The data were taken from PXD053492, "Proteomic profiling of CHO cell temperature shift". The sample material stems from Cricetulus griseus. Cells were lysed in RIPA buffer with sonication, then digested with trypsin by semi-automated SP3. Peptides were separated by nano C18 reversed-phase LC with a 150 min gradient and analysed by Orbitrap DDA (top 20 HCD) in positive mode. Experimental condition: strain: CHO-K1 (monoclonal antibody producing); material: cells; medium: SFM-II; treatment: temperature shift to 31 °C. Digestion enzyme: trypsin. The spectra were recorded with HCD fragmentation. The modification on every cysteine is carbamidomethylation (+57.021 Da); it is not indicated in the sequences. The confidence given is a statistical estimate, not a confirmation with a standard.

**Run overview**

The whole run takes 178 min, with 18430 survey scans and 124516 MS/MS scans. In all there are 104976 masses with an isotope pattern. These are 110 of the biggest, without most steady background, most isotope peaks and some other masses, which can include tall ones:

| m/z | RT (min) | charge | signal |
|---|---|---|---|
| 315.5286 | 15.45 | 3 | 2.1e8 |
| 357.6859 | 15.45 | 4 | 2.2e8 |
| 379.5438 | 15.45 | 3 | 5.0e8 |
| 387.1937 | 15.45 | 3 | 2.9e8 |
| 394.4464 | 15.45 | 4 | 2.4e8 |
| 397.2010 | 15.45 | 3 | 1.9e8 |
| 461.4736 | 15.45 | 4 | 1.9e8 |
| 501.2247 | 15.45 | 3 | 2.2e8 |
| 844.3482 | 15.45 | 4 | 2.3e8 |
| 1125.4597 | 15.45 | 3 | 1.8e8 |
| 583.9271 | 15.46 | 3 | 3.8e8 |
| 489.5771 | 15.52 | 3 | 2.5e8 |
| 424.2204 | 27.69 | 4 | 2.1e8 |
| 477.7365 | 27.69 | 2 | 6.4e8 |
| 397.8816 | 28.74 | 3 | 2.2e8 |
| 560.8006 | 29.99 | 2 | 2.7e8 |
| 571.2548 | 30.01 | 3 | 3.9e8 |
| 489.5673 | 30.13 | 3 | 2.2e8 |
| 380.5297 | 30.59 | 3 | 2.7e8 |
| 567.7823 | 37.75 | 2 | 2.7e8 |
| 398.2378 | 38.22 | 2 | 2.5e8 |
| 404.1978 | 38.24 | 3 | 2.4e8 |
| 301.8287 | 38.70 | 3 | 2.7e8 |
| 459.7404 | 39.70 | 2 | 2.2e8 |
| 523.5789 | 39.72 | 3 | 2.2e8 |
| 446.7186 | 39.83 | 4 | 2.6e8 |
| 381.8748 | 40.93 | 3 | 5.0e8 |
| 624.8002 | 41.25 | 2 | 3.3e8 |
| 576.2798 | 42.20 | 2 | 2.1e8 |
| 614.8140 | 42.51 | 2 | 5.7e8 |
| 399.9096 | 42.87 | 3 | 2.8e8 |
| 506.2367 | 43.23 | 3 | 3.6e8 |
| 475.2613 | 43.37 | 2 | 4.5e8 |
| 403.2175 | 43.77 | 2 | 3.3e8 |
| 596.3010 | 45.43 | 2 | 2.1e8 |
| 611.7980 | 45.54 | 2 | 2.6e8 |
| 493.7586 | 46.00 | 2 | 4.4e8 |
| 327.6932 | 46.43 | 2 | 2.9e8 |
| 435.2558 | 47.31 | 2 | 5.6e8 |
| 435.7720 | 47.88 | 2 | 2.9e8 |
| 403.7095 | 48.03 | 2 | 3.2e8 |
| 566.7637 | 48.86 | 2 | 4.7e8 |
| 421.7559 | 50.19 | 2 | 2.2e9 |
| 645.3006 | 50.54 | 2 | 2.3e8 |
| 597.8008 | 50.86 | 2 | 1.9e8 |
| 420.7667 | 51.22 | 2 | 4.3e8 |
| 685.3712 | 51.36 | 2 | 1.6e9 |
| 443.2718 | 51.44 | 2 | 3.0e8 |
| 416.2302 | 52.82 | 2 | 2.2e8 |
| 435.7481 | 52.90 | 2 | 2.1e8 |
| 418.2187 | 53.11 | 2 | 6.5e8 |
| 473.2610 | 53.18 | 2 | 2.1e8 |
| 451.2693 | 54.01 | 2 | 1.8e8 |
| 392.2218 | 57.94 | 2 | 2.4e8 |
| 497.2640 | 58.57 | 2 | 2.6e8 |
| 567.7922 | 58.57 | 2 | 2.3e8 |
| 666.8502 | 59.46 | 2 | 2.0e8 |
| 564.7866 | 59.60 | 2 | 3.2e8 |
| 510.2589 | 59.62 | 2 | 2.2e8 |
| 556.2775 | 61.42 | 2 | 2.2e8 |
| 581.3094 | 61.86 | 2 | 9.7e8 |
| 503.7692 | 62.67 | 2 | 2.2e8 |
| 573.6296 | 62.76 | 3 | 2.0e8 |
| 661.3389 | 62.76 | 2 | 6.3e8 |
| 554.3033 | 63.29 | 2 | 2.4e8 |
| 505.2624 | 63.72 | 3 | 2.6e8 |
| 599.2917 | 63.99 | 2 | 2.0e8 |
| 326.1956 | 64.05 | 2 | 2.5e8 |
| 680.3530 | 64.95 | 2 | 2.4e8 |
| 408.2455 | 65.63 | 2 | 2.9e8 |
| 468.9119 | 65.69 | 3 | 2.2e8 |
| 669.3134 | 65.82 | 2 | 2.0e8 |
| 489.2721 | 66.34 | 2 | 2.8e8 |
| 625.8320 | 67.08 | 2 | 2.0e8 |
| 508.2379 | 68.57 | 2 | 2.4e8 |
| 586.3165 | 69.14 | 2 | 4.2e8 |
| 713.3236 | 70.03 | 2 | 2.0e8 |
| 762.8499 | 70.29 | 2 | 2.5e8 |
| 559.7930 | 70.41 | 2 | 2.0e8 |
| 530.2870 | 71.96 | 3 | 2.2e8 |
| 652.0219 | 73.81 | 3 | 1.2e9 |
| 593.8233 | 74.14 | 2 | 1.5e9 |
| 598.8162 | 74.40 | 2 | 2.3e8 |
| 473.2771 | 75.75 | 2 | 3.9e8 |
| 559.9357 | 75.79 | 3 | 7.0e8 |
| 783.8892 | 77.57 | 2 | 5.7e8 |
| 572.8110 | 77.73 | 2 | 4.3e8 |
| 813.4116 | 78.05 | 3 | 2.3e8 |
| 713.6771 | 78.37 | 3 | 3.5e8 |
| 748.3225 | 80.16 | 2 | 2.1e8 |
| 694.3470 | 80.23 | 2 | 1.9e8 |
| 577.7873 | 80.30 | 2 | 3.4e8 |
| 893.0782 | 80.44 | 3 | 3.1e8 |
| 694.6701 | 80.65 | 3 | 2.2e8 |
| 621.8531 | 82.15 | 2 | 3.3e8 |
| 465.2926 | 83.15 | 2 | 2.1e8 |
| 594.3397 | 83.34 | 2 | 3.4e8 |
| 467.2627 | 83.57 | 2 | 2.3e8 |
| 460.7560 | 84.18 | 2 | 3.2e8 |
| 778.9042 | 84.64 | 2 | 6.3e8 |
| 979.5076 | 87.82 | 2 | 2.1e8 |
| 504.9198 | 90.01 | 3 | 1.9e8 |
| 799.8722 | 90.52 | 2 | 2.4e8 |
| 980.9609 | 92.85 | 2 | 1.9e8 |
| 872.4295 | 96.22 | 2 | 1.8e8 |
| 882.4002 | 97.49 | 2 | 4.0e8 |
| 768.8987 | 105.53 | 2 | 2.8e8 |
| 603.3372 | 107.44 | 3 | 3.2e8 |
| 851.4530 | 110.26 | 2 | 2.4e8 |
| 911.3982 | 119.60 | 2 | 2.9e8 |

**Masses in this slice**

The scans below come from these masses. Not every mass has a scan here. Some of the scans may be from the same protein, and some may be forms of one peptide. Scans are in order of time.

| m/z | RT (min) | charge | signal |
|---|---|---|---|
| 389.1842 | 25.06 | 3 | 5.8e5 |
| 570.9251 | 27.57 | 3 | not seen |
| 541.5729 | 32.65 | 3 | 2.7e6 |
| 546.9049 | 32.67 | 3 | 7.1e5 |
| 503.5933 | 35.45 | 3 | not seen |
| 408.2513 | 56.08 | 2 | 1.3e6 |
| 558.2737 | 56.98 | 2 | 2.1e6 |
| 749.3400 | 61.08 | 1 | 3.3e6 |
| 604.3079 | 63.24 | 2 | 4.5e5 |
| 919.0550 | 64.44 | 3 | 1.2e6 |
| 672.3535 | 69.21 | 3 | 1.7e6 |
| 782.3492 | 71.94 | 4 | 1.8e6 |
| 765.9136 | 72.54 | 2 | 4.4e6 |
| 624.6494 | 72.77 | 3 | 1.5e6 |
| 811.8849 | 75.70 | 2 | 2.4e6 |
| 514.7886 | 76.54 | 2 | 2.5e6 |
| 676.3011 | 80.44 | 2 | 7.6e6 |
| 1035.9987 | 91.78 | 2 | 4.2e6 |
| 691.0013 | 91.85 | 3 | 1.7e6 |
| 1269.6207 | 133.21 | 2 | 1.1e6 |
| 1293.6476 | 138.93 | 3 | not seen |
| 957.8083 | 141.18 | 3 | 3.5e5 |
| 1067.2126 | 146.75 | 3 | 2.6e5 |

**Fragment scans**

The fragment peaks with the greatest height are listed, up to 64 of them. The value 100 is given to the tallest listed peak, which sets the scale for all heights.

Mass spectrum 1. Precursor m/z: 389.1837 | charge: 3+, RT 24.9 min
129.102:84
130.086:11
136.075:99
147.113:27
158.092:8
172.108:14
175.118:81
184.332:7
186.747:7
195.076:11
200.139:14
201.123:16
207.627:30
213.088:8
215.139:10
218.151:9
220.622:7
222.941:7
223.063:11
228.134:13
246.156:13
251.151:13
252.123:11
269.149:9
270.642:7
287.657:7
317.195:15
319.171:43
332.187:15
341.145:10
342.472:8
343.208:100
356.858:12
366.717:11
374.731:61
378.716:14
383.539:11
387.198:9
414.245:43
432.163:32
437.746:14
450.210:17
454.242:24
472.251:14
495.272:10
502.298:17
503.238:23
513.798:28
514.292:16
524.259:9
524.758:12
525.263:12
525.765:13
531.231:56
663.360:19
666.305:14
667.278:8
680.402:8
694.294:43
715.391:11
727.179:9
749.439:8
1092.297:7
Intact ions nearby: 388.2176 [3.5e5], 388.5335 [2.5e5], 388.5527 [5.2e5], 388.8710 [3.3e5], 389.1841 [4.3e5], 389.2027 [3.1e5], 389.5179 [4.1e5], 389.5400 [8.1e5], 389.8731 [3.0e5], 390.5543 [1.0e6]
Best candidate: CRDVYEPAR [high]
Source protein: ADP-ribosylhydrolase ARH3 (Adprs, A0A8C2N2N6)
Ions assigned: 175.118 y1, 246.156 y2, 343.208 y3, 172.108 y3++, 472.251 y4, 432.163 b3, 531.231 b4, 694.294 b5, 158.092 y1-NH3, 454.242 y4-H2O, 503.238 a4, 666.305 a5, 136.075 immonium Y

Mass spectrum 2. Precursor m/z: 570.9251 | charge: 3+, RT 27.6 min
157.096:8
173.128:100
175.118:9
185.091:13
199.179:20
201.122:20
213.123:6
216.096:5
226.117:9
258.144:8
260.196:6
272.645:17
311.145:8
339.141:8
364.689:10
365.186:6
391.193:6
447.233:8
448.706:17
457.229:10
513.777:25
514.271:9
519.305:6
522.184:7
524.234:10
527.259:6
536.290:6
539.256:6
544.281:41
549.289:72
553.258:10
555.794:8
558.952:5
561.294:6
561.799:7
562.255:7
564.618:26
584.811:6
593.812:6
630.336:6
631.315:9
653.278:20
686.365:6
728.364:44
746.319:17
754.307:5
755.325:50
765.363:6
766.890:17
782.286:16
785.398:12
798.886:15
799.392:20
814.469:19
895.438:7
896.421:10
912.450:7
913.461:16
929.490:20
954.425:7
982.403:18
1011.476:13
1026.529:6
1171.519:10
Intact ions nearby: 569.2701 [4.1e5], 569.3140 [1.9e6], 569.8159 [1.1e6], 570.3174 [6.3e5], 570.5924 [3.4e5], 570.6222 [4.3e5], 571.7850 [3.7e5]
Best candidate: SLGSGHCGPEPSPSGQR via the M+1 peak [high]
Source protein: Protein PRRC2A isoform X2 (Prrc2a, A0A9J7F0M1)
Ions assigned: 175.118 y1, 447.233 y4, 544.281 y5, 272.645 y5++, 631.315 y6, 728.364 y7, 364.689 y7++, 1011.476 y10, 1171.519 y11, 755.325 y15++, 201.122 b2, 258.144 b3, 539.256 b6, 982.403 b10, 527.259 y5-NH3, 746.319 y15-H2O++, 173.128 a2, 157.096 internal PS-CO, 185.091 internal PS, 339.141 internal GSGH

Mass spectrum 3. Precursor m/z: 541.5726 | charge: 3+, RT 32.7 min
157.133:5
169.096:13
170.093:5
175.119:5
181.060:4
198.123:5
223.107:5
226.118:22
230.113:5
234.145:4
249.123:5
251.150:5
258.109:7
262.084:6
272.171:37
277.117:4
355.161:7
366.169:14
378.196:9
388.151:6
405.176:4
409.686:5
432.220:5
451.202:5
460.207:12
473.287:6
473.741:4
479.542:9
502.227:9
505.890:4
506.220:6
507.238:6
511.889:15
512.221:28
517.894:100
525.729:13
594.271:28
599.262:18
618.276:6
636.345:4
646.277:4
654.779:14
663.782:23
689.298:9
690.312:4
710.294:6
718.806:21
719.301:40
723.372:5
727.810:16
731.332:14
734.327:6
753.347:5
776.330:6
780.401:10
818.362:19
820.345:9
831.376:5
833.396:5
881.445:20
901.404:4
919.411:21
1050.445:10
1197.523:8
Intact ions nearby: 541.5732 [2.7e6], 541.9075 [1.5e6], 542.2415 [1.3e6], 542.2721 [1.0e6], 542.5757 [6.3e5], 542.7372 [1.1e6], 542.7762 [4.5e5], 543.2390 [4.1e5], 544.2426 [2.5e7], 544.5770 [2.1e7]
Best candidate: APQEFMTSHSESGSK [high]
Source protein: ADP-dependent glucokinase (Adpgk, G3HEJ5)
Ions assigned: 234.145 y2, 378.196 y4, 507.238 y5, 594.271 y6, 731.332 y7, 366.169 y7++, 818.362 y8, 409.686 y8++, 919.411 y9, 460.207 y9++, 1050.445 y10, 525.729 y10++, 1197.523 y11, 599.262 y11++, 663.782 y12++, 727.810 y13++, 776.330 y14++, 517.894 y14+++, 169.096 b2, 901.404 y9-H2O, 451.202 y9-H2O++, 654.779 y12-H2O++, 718.806 y13-H2O++, 719.301 y13-NH3++, 506.220 b9-H2O++, 198.123 internal PQ-CO, 226.118 internal PQ, 230.113 internal QE-CO, 249.123 internal EF-CO, 258.109 internal QE, 277.117 internal EF, 355.161 internal PQE, 405.176 internal QEF, 502.227 internal PQEF
Probably mixed in: TTTGSYIANR [z=2] - 175.119 y1, 636.345 y5, 723.372 y6, 780.401 y7, 881.445 y8

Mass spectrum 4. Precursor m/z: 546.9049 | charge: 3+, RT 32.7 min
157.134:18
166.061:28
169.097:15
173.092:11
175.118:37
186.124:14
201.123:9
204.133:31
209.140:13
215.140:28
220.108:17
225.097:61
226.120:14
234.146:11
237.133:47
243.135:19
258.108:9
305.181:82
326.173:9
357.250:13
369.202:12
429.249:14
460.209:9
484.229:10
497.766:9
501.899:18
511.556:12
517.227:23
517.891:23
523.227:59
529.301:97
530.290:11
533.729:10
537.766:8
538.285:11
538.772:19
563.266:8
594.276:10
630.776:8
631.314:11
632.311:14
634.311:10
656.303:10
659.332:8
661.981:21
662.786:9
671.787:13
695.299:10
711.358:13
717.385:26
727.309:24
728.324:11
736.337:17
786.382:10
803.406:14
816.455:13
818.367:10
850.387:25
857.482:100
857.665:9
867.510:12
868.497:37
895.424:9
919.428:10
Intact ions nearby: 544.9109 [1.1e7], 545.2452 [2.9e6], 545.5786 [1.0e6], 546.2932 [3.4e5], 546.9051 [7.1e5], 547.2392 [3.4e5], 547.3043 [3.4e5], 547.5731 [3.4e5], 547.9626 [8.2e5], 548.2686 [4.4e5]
Against scan 3, this peptide measures about 16.00 Da heavier. Recurring here: scan 3's b2, y2, y6, y8 and y9++. Shifted by that mass, divided by the ion's charge: scan 3's y10++ to 533.729, y12++ to 671.787.
Best candidate: APQEFM(+15.99)TSHSESGSK [fairly high]
Source protein: ADP-dependent glucokinase (Adpgk, G3HEJ5)
Ions assigned: 234.146 y2, 594.276 y6, 818.367 y8, 460.209 y9++, 533.729 y10++, 671.787 y12++, 169.097 b2, 523.227 b9++, 662.786 y12-H2O++, 727.309 y13-NH3++, 656.303 b6-CH4SO

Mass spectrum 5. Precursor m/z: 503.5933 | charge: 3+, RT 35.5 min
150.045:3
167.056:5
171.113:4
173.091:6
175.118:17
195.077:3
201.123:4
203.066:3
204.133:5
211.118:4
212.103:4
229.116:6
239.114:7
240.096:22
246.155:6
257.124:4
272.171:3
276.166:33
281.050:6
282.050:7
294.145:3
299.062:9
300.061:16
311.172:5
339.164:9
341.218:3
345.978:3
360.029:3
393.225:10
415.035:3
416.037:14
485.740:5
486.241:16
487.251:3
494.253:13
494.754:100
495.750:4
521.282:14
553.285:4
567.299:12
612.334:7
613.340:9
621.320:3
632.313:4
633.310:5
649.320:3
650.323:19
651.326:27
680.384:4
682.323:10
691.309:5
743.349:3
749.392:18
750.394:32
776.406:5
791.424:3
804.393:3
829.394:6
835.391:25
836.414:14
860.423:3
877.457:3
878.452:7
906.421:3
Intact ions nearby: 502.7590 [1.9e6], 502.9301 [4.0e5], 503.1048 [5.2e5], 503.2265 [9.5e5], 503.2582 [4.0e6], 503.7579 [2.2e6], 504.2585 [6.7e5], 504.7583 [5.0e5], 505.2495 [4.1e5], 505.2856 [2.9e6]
Best candidate: NRPNAEFLSAHPR [fairly high]
Source protein: Tubulin-specific chaperone E (Tbce, A0A8C2MZP0)
Ions assigned: 175.118 y1, 272.171 y2, 567.299 y5, 680.384 y6, 553.285 b5, 682.323 b6, 829.394 b7
Probably mixed in: QQVEQFAR [z=2] - 246.155 y2, 257.124 b2, 393.225 y3, 521.282 y4, 650.323 y5, 749.392 y6, 877.457 y7

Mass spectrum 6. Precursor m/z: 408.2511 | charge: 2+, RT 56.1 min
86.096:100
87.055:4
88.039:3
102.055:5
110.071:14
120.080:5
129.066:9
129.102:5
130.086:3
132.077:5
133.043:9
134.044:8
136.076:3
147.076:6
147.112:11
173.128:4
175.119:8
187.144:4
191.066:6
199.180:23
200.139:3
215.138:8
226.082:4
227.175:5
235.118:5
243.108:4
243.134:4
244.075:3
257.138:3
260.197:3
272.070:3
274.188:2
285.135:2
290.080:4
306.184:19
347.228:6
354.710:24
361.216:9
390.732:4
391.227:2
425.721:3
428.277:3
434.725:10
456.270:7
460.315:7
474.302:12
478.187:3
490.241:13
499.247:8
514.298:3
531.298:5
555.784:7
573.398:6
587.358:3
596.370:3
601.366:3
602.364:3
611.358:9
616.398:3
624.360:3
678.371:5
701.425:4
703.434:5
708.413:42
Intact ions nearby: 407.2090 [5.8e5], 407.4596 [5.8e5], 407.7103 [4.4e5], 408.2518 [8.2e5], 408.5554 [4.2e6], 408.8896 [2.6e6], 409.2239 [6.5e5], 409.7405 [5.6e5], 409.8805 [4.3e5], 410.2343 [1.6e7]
Best candidate: NQLLSLK [high]
Source protein: Tubulin-specific chaperone E (Tbce, A0A8C2MZP0)
Ions assigned: 147.112 y1, 260.197 y2, 347.228 y3, 460.315 y4, 573.398 y5, 243.108 b2, 129.102 y1-H2O, 130.086 y1-NH3, 226.082 b2-NH3, 87.055 a1, 86.096 immonium L/I
Probably mixed in: LLECPHLSVR [z=3] - 175.119 y1, 227.175 b2, 274.188 y2, 361.216 y3, 474.302 y4, 611.358 y5, 708.413 y6

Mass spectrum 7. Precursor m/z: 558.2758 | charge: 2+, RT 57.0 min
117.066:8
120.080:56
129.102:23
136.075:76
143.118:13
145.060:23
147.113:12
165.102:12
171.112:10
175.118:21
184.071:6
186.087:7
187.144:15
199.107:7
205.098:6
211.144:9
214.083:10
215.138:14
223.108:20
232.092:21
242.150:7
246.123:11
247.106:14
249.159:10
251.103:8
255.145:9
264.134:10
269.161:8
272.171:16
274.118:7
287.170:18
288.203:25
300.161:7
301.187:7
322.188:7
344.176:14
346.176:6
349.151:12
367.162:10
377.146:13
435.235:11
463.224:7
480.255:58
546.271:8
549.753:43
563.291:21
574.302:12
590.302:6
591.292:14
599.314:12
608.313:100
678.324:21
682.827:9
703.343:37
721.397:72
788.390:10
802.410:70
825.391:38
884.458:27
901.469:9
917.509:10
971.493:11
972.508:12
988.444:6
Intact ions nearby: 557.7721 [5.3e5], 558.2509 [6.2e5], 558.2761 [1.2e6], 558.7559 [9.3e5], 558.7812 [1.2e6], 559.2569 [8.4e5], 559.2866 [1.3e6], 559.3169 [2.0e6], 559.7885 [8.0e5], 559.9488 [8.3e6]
Best candidate: SGSYLQGTFR [high]
Source protein: Exosome complex exonuclease RRP44 (A0A8C2MWB4)
Ions assigned: 175.118 y1, 322.188 y2, 480.255 y4, 608.313 y5, 721.397 y6, 884.458 y7, 971.493 y8, 145.060 b2, 232.092 b3, 463.224 y4-NH3, 590.302 y5-H2O, 591.292 y5-NH3, 214.083 b3-H2O, 377.146 b4-H2O, 117.066 a2, 186.087 internal QG, 223.108 internal SY-CO, 242.150 internal LQ, 251.103 internal SY, 120.080 immonium F, 136.075 immonium Y
Probably mixed in: QYFDQYPR [z=2] - 272.171 y2, 435.235 y3, 563.291 y4, 825.391 y6, 988.444 y7

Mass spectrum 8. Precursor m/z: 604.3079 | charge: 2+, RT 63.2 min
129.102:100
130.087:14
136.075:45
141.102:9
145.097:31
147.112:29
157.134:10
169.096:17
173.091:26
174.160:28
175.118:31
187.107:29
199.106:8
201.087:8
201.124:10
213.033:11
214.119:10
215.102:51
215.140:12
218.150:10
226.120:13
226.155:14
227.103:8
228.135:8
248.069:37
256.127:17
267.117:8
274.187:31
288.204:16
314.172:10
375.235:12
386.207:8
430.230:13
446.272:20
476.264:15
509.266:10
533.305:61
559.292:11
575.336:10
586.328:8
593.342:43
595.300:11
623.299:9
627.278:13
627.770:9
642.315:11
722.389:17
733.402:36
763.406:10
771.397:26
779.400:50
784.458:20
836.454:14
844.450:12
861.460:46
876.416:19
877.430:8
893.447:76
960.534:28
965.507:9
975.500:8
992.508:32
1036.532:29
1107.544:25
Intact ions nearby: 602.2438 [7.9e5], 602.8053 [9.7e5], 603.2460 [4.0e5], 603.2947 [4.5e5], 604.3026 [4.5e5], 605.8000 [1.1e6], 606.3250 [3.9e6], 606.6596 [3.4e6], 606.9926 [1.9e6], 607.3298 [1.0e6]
Best candidate: VDVNGEFATVR via the M+1 peak [high]
Source protein: Tubulin-specific chaperone E (Tbce, A0A8C2MZP0)
Ions assigned: 175.118 y1, 274.187 y2, 375.235 y3, 446.272 y4, 593.342 y5, 722.389 y6, 779.400 y7, 893.447 y8, 992.508 y9, 1107.544 y10, 215.102 b2, 314.172 b3, 575.336 y5-H2O, 876.416 y8-NH3, 975.500 y9-NH3, 187.107 a2, 595.300 prec-NH3++

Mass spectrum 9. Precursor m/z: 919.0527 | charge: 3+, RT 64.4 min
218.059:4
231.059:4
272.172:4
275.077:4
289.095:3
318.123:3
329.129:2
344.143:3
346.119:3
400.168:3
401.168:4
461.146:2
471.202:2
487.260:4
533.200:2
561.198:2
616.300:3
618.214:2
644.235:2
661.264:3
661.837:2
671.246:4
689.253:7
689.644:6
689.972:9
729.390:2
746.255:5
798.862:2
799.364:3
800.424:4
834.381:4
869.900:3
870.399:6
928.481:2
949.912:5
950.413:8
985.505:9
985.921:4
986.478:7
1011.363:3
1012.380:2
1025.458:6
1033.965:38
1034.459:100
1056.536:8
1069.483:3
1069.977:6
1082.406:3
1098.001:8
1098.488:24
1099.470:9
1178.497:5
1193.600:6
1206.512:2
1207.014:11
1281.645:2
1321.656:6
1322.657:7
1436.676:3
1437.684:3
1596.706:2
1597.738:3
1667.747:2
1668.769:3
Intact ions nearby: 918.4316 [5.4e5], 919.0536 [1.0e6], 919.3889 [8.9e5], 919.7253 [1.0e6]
Best candidate: DDIGCGAPACAACDGAHAGQALESQPR [high]
Source protein: Exosome complex exonuclease RRP44 (A0A8C2MWB4)
Ions assigned: 272.172 y2, 487.260 y4, 616.300 y5, 729.390 y6, 800.424 y7, 928.481 y8, 985.505 y9, 1056.536 y10, 1193.600 y11, 1321.656 y13, 1436.676 y14, 1596.706 y15, 798.862 y15++, 1667.747 y16, 834.381 y16++, 869.900 y17++, 949.912 y18++, 1033.965 y20++, 1069.483 y21++, 1098.001 y22++, 1206.512 y24++, 231.059 b2, 344.143 b3, 401.168 b4, 561.198 b5, 618.214 b6, 689.253 b7, 1025.458 y20-NH3++, 671.246 b7-H2O, 533.200 a5, 661.264 a7, 289.095 internal CGA, 329.129 internal PAC, 346.119 internal GCGA, 471.202 internal PACAA, 799.364 y15++ M+1, 870.399 y17++ M+1, 950.413 y18++ M+1, 1069.977 y21++ M+1, 1322.657 y13 M+1, 1437.684 y14 M+1

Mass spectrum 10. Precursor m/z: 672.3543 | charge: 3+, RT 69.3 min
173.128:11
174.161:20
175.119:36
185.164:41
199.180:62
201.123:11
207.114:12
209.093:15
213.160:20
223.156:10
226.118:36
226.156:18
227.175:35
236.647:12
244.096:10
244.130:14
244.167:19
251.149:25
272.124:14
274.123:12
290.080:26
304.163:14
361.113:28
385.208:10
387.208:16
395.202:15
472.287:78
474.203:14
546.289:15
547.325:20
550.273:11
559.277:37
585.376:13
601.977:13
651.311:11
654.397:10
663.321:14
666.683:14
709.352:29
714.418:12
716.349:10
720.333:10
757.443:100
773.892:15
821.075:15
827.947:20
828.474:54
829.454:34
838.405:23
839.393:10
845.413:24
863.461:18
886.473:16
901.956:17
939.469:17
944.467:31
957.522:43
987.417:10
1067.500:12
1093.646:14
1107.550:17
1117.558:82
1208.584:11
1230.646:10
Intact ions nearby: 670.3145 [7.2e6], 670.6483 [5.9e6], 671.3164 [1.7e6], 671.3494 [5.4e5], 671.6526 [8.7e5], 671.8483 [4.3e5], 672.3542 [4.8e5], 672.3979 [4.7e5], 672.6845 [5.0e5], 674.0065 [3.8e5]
Best candidate: DKPKPQLTYDDEIPSLR [high]
Source protein: Exosome complex exonuclease RRP44 (A0A8C2MWB4)
Ions assigned: 175.119 y1, 472.287 y4, 236.647 y4++, 585.376 y5, 714.418 y6, 829.454 y7, 944.467 y8, 1107.550 y9, 1208.584 y10, 773.892 y13++, 886.473 y15++, 244.130 b2, 651.311 b11++, 716.349 y12-H2O++, 226.118 b2-H2O, 666.683 prec-NH3+++

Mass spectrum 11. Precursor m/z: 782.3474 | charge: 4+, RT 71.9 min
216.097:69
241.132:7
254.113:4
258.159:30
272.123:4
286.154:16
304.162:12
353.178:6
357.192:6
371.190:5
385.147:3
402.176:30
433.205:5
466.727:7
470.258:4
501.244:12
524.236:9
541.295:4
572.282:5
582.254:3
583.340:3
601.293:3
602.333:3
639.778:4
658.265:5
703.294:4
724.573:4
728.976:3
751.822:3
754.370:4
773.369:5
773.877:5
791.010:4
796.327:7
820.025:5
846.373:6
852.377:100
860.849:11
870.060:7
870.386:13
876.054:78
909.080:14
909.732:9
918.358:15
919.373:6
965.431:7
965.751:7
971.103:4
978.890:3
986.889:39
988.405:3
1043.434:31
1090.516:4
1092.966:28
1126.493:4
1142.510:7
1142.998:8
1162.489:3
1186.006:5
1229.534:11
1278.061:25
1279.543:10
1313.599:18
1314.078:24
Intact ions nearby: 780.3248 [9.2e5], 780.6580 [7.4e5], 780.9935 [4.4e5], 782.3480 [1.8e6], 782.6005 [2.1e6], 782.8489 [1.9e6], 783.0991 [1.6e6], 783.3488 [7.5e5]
Best candidate: SQWVAPSSVVLHDEGENEDDVERDEER [high]
Source protein: Exosome complex exonuclease RRP44 (A0A8C2MWB4)
Ions assigned: 304.162 y2, 433.205 y3, 466.727 y7++, 524.236 y8++, 1162.489 y9, 703.294 y11++, 796.327 y13++, 860.849 y14++, 918.358 y15++, 986.889 y16++, 658.265 y16+++, 1043.434 y17++, 1092.966 y18++, 728.976 y18+++, 1142.510 y19++, 1186.006 y20++, 791.010 y20+++, 1229.534 y21++, 820.025 y21+++, 1278.061 y22++, 852.377 y22+++, 876.054 y23+++, 909.080 y24+++, 971.103 y25+++, 216.097 b2, 402.176 b3, 501.244 b4, 572.282 b5, 286.154 y2-H2O, 385.147 b3-NH3, 254.113 internal PSS-H2O, 272.123 internal PSS, 357.192 internal WVA, 371.190 internal PSSV, 470.258 internal PSSVV

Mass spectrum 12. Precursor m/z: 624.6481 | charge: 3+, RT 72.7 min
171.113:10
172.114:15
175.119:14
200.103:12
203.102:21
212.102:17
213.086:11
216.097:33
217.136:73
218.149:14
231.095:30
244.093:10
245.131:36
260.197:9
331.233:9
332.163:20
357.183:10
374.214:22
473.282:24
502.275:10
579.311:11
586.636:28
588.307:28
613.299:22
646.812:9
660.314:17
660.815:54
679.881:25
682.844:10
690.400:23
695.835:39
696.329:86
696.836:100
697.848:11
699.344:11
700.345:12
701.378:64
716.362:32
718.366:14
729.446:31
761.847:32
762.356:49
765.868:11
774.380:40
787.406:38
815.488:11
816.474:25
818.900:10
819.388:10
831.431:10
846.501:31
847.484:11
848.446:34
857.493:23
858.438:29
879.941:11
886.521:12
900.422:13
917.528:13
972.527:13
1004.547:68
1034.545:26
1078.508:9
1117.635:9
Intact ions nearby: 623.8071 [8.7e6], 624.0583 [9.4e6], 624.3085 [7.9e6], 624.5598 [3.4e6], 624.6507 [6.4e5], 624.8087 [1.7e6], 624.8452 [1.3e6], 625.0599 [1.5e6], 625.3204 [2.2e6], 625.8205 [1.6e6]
Best candidate: NPLCEEDKAEEIIIAK [fairly high]
Source protein: Tubulin-specific chaperone E (Tbce, A0A8C2MZP0)
Ions assigned: 218.149 y2, 331.233 y3, 815.488 y7, 886.521 y8, 774.380 y13++, 586.636 y15+++, 212.102 b2, 765.868 y13-NH3++, 762.356 b13-H2O++, 818.900 b14-H2O++, 819.388 b14-NH3++

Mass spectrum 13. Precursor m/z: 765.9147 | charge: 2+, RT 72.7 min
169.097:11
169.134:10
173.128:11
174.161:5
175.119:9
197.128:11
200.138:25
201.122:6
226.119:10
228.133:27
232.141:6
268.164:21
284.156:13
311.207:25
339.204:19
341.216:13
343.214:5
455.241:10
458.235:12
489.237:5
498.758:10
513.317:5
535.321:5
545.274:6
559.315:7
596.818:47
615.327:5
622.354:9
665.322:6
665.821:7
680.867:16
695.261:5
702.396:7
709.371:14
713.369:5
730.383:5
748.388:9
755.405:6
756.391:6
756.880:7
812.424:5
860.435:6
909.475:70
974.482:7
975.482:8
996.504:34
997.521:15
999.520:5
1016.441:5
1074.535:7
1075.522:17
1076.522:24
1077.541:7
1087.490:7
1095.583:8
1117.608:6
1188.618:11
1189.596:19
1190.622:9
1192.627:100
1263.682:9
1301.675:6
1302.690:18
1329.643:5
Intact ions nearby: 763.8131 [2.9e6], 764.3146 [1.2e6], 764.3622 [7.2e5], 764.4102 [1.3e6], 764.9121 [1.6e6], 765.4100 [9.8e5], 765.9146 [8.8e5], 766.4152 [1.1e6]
Best candidate: LGPAPVSPGPLSPEGR [high]
Source protein: ADP-dependent glucokinase (Adpgk, G3HEJ5)
Ions assigned: 175.119 y1, 232.141 y2, 458.235 y4, 545.274 y5, 755.405 y7, 812.424 y8, 909.475 y9, 455.241 y9++, 996.504 y10, 498.758 y10++, 1095.583 y11, 1192.627 y12, 596.818 y12++, 1263.682 y13, 680.867 y14++, 709.371 y15++, 268.164 b3, 339.204 b4, 535.321 b6, 622.354 b7, 311.207 a4, 169.097 internal PA, 169.134 internal PV-CO, 173.128 internal LS-CO, 197.128 internal PV, 201.122 internal LS, 226.119 internal GPA

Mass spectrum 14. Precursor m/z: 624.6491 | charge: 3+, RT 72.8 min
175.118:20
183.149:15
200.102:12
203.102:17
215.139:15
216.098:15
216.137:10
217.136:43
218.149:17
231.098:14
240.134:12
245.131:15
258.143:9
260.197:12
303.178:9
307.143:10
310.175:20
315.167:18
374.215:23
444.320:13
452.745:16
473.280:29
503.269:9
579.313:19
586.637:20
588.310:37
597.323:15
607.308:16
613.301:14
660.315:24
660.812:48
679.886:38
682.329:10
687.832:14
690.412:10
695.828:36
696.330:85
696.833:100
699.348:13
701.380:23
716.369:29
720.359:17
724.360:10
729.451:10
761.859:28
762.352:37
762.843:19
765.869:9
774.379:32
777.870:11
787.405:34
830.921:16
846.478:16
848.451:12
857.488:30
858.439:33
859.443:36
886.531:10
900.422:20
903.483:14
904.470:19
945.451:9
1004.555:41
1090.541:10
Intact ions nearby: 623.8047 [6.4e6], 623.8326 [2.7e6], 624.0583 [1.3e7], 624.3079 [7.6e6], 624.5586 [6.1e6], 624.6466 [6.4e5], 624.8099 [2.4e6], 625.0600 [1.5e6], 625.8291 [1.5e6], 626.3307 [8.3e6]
Same precursor as scan 12 and at about the same time. The peaks in common include that scan's y2, y8, y13++ and y15+++.
Best candidate: NPLCEEDKAEEIIIAK [fairly high]
Source protein: Tubulin-specific chaperone E (Tbce, A0A8C2MZP0)
Ions assigned: 218.149 y2, 444.320 y4, 886.531 y8, 774.379 y13++, 830.921 y14++, 586.637 y15+++, 765.869 y13-NH3++, 762.352 b13-H2O++, 762.843 b13-NH3++

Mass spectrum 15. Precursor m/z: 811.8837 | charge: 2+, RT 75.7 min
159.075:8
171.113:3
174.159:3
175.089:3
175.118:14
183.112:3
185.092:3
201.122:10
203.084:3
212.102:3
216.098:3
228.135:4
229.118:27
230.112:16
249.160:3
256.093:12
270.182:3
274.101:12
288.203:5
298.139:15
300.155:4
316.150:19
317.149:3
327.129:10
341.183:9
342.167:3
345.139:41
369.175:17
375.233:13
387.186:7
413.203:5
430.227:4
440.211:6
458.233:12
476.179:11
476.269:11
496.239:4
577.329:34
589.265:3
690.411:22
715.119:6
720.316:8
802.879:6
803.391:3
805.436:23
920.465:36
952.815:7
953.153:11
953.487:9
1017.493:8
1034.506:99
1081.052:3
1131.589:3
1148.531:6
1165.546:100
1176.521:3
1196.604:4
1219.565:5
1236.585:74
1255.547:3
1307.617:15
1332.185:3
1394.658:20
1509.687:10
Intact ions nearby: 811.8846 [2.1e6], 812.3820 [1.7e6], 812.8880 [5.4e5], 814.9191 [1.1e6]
Best candidate: IDSAAMNDDITTSLR [high]
Source protein: Exosome complex exonuclease RRP44 (A0A8C2MWB4)
Ions assigned: 175.118 y1, 288.203 y2, 375.233 y3, 577.329 y5, 690.411 y6, 805.436 y7, 920.465 y8, 1034.506 y9, 1165.546 y10, 1236.585 y11, 1307.617 y12, 1394.658 y13, 1509.687 y14, 229.118 b2, 316.150 b3, 387.186 b4, 589.265 b6, 1017.493 y9-NH3, 1148.531 y10-NH3, 1219.565 y11-NH3, 298.139 b3-H2O, 369.175 b4-H2O, 440.211 b5-H2O, 201.122 a2, 802.879 prec-H2O++, 159.075 internal SA, 175.089 internal AM-CO, 203.084 internal AM, 212.102 internal SAA-H2O, 230.112 internal SAA, 256.093 internal DSA-H2O, 274.101 internal DSA, 345.139 internal DSAA

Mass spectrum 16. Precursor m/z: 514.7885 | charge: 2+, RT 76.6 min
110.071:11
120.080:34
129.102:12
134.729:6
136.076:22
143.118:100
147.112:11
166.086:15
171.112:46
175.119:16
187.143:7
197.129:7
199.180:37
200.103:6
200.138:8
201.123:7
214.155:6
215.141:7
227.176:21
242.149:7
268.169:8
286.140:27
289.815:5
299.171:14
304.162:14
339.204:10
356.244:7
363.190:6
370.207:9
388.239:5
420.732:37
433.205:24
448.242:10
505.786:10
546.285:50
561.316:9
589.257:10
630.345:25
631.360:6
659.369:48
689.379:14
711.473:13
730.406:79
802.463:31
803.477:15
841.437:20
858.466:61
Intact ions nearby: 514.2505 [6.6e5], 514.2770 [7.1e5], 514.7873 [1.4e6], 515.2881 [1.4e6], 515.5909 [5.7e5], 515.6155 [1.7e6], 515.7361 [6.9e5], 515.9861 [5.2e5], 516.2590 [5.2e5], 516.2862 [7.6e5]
Best candidate: GLQALLEER [high]
Source protein: Coiled-coil and C2 domain-containing protein 1B (Cc2d1b, G3GVZ4)
Ions assigned: 175.119 y1, 304.162 y2, 433.205 y3, 546.285 y4, 659.369 y5, 730.406 y6, 858.466 y7, 171.112 b2, 299.171 b3, 370.207 b4, 841.437 y7-NH3, 420.732 y7-H2O++, 143.118 a2, 505.786 prec-H2O++, 199.180 internal LL-CO, 200.103 internal QA, 214.155 internal LQ-CO, 227.176 internal LL, 242.149 internal LQ

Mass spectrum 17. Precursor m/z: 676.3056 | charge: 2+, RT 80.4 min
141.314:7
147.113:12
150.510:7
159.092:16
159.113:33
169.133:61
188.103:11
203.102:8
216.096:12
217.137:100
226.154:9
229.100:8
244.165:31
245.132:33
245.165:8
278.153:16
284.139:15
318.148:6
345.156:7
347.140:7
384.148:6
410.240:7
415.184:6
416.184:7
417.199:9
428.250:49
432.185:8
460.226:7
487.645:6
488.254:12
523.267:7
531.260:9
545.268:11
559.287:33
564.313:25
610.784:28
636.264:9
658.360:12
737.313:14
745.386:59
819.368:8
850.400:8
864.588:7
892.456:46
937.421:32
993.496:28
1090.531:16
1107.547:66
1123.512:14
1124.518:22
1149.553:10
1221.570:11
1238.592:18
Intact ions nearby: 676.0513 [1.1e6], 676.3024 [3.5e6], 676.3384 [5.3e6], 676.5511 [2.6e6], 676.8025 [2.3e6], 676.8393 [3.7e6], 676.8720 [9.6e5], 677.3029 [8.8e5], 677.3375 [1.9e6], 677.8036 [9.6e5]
Best candidate: MPWSITENDMK [high]
Source protein: Exosome complex exonuclease RRP44 (A0A8C2MWB4)
Ions assigned: 147.113 y1, 278.153 y2, 636.264 y5, 737.313 y6, 850.400 y7, 937.421 y8, 1123.512 y9, 610.784 y10++, 229.100 b2, 415.184 b3, 159.092 immonium W
Probably mixed in: IMNTFSVMPSPK [z=2] - 244.165 y2, 245.132 b2, 428.250 y4, 559.287 y5, 658.360 y6, 745.386 y7, 892.456 y8, 1107.547 y10, 1238.592 y11

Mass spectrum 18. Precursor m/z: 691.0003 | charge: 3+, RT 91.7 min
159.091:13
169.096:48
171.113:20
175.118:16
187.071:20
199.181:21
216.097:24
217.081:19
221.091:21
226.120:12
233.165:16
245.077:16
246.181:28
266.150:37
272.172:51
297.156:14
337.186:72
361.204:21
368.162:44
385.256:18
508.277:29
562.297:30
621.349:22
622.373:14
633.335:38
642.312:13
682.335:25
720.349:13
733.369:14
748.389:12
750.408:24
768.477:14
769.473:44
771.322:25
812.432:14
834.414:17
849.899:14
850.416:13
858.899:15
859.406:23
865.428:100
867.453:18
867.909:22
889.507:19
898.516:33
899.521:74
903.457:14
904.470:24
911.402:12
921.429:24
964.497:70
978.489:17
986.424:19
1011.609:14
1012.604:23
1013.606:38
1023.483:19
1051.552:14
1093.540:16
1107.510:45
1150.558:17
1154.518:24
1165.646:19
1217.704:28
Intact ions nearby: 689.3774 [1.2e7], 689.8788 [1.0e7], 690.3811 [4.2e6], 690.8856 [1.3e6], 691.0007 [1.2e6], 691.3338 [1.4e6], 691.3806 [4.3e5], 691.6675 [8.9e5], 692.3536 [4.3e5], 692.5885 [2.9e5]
Best candidate: APPAPGAASGGSGEVDELFDVK [high]
Source protein: Coatomer subunit epsilon (COPE, Q60445)
Ions assigned: 246.181 y2, 361.204 y3, 508.277 y4, 750.408 y6, 865.428 y7, 964.497 y8, 1093.540 y9, 1150.558 y10, 867.909 y18++, 169.096 b2, 266.150 b3, 337.186 b4, 562.297 b7, 633.335 b8, 834.414 b11, 921.429 b12, 1107.510 b14, 733.369 y6-NH3, 858.899 y18-H2O++, 859.406 y18-NH3++, 187.071 internal GE, 216.097 internal ASG, 217.081 internal DE-CO, 226.120 internal APG, 245.077 internal DE, 297.156 internal APGA

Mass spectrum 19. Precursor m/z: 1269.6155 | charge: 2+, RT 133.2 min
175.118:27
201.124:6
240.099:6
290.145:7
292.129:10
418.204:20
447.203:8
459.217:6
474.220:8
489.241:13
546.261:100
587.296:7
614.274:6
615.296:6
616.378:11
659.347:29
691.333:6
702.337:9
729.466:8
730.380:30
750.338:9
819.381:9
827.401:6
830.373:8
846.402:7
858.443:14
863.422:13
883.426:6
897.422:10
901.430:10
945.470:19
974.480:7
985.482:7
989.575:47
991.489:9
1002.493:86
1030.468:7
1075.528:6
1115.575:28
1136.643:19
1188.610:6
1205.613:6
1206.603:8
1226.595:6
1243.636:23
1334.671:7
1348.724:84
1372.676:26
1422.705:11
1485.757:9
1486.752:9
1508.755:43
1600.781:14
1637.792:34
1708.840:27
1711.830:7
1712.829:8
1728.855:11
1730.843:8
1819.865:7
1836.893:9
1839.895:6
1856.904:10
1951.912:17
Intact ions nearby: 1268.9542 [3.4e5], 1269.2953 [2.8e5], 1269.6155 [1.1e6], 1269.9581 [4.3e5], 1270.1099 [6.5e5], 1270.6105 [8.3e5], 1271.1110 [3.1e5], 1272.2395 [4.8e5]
Best candidate: SLADSLDQAECPDFPYLNTLLR [fairly high]
Source protein: Exosome complex exonuclease RRP44 (A0A8C2MWB4)
Ions assigned: 175.118 y1, 616.378 y5, 729.466 y6, 989.575 y8, 1136.643 y9, 1348.724 y11, 1508.755 y12, 1637.792 y13, 1708.840 y14, 1836.893 y15, 1951.912 y16, 201.124 b2, 474.220 b5, 587.296 b6, 702.337 b7, 901.430 b9, 1030.468 b10, 846.402 y14-NH3++, 1819.865 y15-NH3, 883.426 b9-H2O
Probably mixed in: YQTTQQLQTLEQQSASLQQDIEQLGSQAIGAQDR [z=3] - 290.145 y2, 292.129 b2, 418.204 y3, 489.241 y4, 546.261 y5, 659.347 y6, 730.380 y7, 750.338 b6, 858.443 y8, 863.422 b7, 945.470 y9, 991.489 b8, 1002.493 y10, 1115.575 y11, 1205.613 b10, 1243.636 y12, 1372.676 y13, 1485.757 y14, 1600.781 y15, 1728.855 y16, 1856.904 y17

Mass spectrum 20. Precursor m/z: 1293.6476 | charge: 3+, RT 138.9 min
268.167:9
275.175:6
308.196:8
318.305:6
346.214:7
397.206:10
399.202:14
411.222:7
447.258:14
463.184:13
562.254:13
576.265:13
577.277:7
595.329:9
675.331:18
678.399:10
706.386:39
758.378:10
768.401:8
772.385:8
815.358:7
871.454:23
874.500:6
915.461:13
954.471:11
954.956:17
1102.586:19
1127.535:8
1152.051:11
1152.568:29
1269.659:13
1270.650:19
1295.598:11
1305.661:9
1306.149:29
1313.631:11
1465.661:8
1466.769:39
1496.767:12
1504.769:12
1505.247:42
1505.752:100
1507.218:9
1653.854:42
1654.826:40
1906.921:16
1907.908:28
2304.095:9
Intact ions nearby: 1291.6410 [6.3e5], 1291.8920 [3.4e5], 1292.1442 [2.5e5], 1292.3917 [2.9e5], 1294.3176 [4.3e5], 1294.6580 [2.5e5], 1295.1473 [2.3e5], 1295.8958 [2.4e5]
Best candidate: VDFAELPVPPGFPPIPGLEPSTGVEEDSMAATLATAQK [fairly high]
Source protein: Coiled-coil and C2 domain-containing protein 1B (Cc2d1b, G3GVZ4)
Ions assigned: 275.175 y2, 346.214 y3, 447.258 y4, 874.500 y9, 1465.661 y14, 1906.921 y19, 1152.051 y23++, 1305.661 y26++, 1504.769 y30++, 562.254 b5, 675.331 b6, 772.385 b7, 871.454 b8, 1269.659 b12, 1907.908 y19 M+1

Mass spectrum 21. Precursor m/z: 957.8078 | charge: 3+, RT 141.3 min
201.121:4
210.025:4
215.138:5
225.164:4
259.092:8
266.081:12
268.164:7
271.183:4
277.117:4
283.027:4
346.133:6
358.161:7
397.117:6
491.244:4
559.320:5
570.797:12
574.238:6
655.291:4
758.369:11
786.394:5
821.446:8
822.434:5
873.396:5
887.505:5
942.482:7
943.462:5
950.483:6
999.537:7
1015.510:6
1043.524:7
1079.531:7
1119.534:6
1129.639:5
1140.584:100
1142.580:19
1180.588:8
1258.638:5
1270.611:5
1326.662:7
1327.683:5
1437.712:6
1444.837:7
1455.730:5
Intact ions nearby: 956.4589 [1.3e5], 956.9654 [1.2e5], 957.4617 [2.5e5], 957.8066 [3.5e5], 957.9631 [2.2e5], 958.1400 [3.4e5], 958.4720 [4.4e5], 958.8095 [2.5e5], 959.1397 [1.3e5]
Best candidate: EEVVSELGNGIAAFESVPTAIYCFLR [fairly high]
Source protein: ADP-ribosylhydrolase ARH3 (Adprs, A0A8C2N2N6)
Ions assigned: 758.369 y5, 942.482 y7, 1043.524 y8, 1140.584 y9, 570.797 y9++, 1326.662 y11, 1455.730 y12, 259.092 b2, 358.161 b3, 786.394 b7, 1437.712 y12-H2O, 655.291 b6-H2O, 1180.588 b12-H2O, 277.117 internal FE

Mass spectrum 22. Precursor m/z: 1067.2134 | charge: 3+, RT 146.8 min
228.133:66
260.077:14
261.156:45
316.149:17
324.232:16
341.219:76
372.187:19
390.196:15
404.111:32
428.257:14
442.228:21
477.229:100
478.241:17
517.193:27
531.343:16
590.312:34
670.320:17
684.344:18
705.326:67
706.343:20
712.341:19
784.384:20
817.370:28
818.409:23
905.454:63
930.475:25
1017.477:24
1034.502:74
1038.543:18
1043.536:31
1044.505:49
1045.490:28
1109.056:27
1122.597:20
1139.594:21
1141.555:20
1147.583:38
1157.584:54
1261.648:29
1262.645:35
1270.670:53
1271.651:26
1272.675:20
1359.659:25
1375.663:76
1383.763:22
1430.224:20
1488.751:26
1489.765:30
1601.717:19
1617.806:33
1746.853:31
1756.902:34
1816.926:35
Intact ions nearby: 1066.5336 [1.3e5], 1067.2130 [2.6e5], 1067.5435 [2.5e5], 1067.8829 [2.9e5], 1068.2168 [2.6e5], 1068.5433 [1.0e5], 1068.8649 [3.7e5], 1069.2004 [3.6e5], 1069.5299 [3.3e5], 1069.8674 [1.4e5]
Best candidate: NLLSSWDEVILIAEQLNNLESLDLSENK [high]
Source protein: Tubulin-specific chaperone E (Tbce, A0A8C2MZP0)
Ions assigned: 261.156 y2, 390.196 y3, 477.229 y4, 590.312 y5, 818.409 y7, 905.454 y8, 1034.502 y9, 1147.583 y10, 1261.648 y11, 1375.663 y12, 1488.751 y13, 1816.926 y16, 1430.224 y25++, 228.133 b2, 341.219 b3, 428.257 b4, 1044.505 b9, 1157.584 b10, 1270.670 b11, 1383.763 b12, 372.187 y3-H2O, 1017.477 y9-NH3, 684.344 b6-NH3, 1139.594 b10-H2O, 316.149 internal SLD, 442.228 internal IAEQ, 1262.645 y11 M+1, 1489.765 y13 M+1

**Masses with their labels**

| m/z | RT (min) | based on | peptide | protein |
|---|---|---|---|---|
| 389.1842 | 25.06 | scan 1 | CRDVYEPAR | Adprs |
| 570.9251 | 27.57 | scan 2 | SLGSGHCGPEPSPSGQR via the M+1 peak | Prrc2a |
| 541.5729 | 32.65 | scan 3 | APQEFMTSHSESGSK | Adpgk |
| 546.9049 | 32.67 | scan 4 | APQEFM(+15.99)TSHSESGSK | Adpgk |
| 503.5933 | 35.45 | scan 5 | NRPNAEFLSAHPR | Tbce |
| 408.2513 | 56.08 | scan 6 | NQLLSLK | Tbce |
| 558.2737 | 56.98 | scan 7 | SGSYLQGTFR | Exosome complex exonuclease RRP44 (A0A8C2MWB4) |
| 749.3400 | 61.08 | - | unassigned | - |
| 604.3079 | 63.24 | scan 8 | VDVNGEFATVR via the M+1 peak | Tbce |
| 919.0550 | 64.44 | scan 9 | DDIGCGAPACAACDGAHAGQALESQPR | Exosome complex exonuclease RRP44 (A0A8C2MWB4) |
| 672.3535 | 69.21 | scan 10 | DKPKPQLTYDDEIPSLR | Exosome complex exonuclease RRP44 (A0A8C2MWB4) |
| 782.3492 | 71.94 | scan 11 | SQWVAPSSVVLHDEGENEDDVERDEER | Exosome complex exonuclease RRP44 (A0A8C2MWB4) |
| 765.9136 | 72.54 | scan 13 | LGPAPVSPGPLSPEGR | Adpgk |
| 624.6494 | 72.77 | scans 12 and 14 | NPLCEEDKAEEIIIAK | Tbce |
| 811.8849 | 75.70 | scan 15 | IDSAAMNDDITTSLR | Exosome complex exonuclease RRP44 (A0A8C2MWB4) |
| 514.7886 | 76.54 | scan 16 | GLQALLEER | Cc2d1b |
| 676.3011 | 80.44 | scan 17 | MPWSITENDMK | Exosome complex exonuclease RRP44 (A0A8C2MWB4) |
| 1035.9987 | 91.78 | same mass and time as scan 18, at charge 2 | APPAPGAASGGSGEVDELFDVK | COPE |
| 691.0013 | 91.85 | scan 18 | APPAPGAASGGSGEVDELFDVK | COPE |
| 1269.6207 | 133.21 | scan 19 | SLADSLDQAECPDFPYLNTLLR | Exosome complex exonuclease RRP44 (A0A8C2MWB4) |
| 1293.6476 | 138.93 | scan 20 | VDFAELPVPPGFPPIPGLEPSTGVEEDSMAATLATAQK | Cc2d1b |
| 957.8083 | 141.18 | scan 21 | EEVVSELGNGIAAFESVPTAIYCFLR | Adprs |
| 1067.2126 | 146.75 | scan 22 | NLLSSWDEVILIAEQLNNLESLDLSENK | Tbce |

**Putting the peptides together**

- Scans 1 and 21: 2 peptides of ADP-ribosylhydrolase ARH3 (Adprs, A0A8C2N2N6). These scans cover residues 137-145 and 266-291 of its 369 residues.
- Scans 3, 4 and 13: 2 peptides of ADP-dependent glucokinase (Adpgk, G3HEJ5). These scans cover residues 41-56 and 429-443 of its 496 residues.
- Scans 5, 6, 8, 12, 14 and 22: 5 peptides of Tubulin-specific chaperone E (Tbce, A0A8C2MZP0). These scans cover residues 14-24, 163-190, 343-358, 402-414 and 440-446 of its 524 residues.
- Scans 7, 9, 10, 11, 15, 17 and 19: 7 peptides of Exosome complex exonuclease RRP44 (A0A8C2MWB4). These scans cover residues 27-53, 243-252, 300-326, 455-465, 597-611, 720-741 and 879-895 of its 958 residues.
- Scans 16 and 20: 2 peptides of Coiled-coil and C2 domain-containing protein 1B (Cc2d1b, G3GVZ4). These scans cover residues 165-173 and 436-473 of its 851 residues.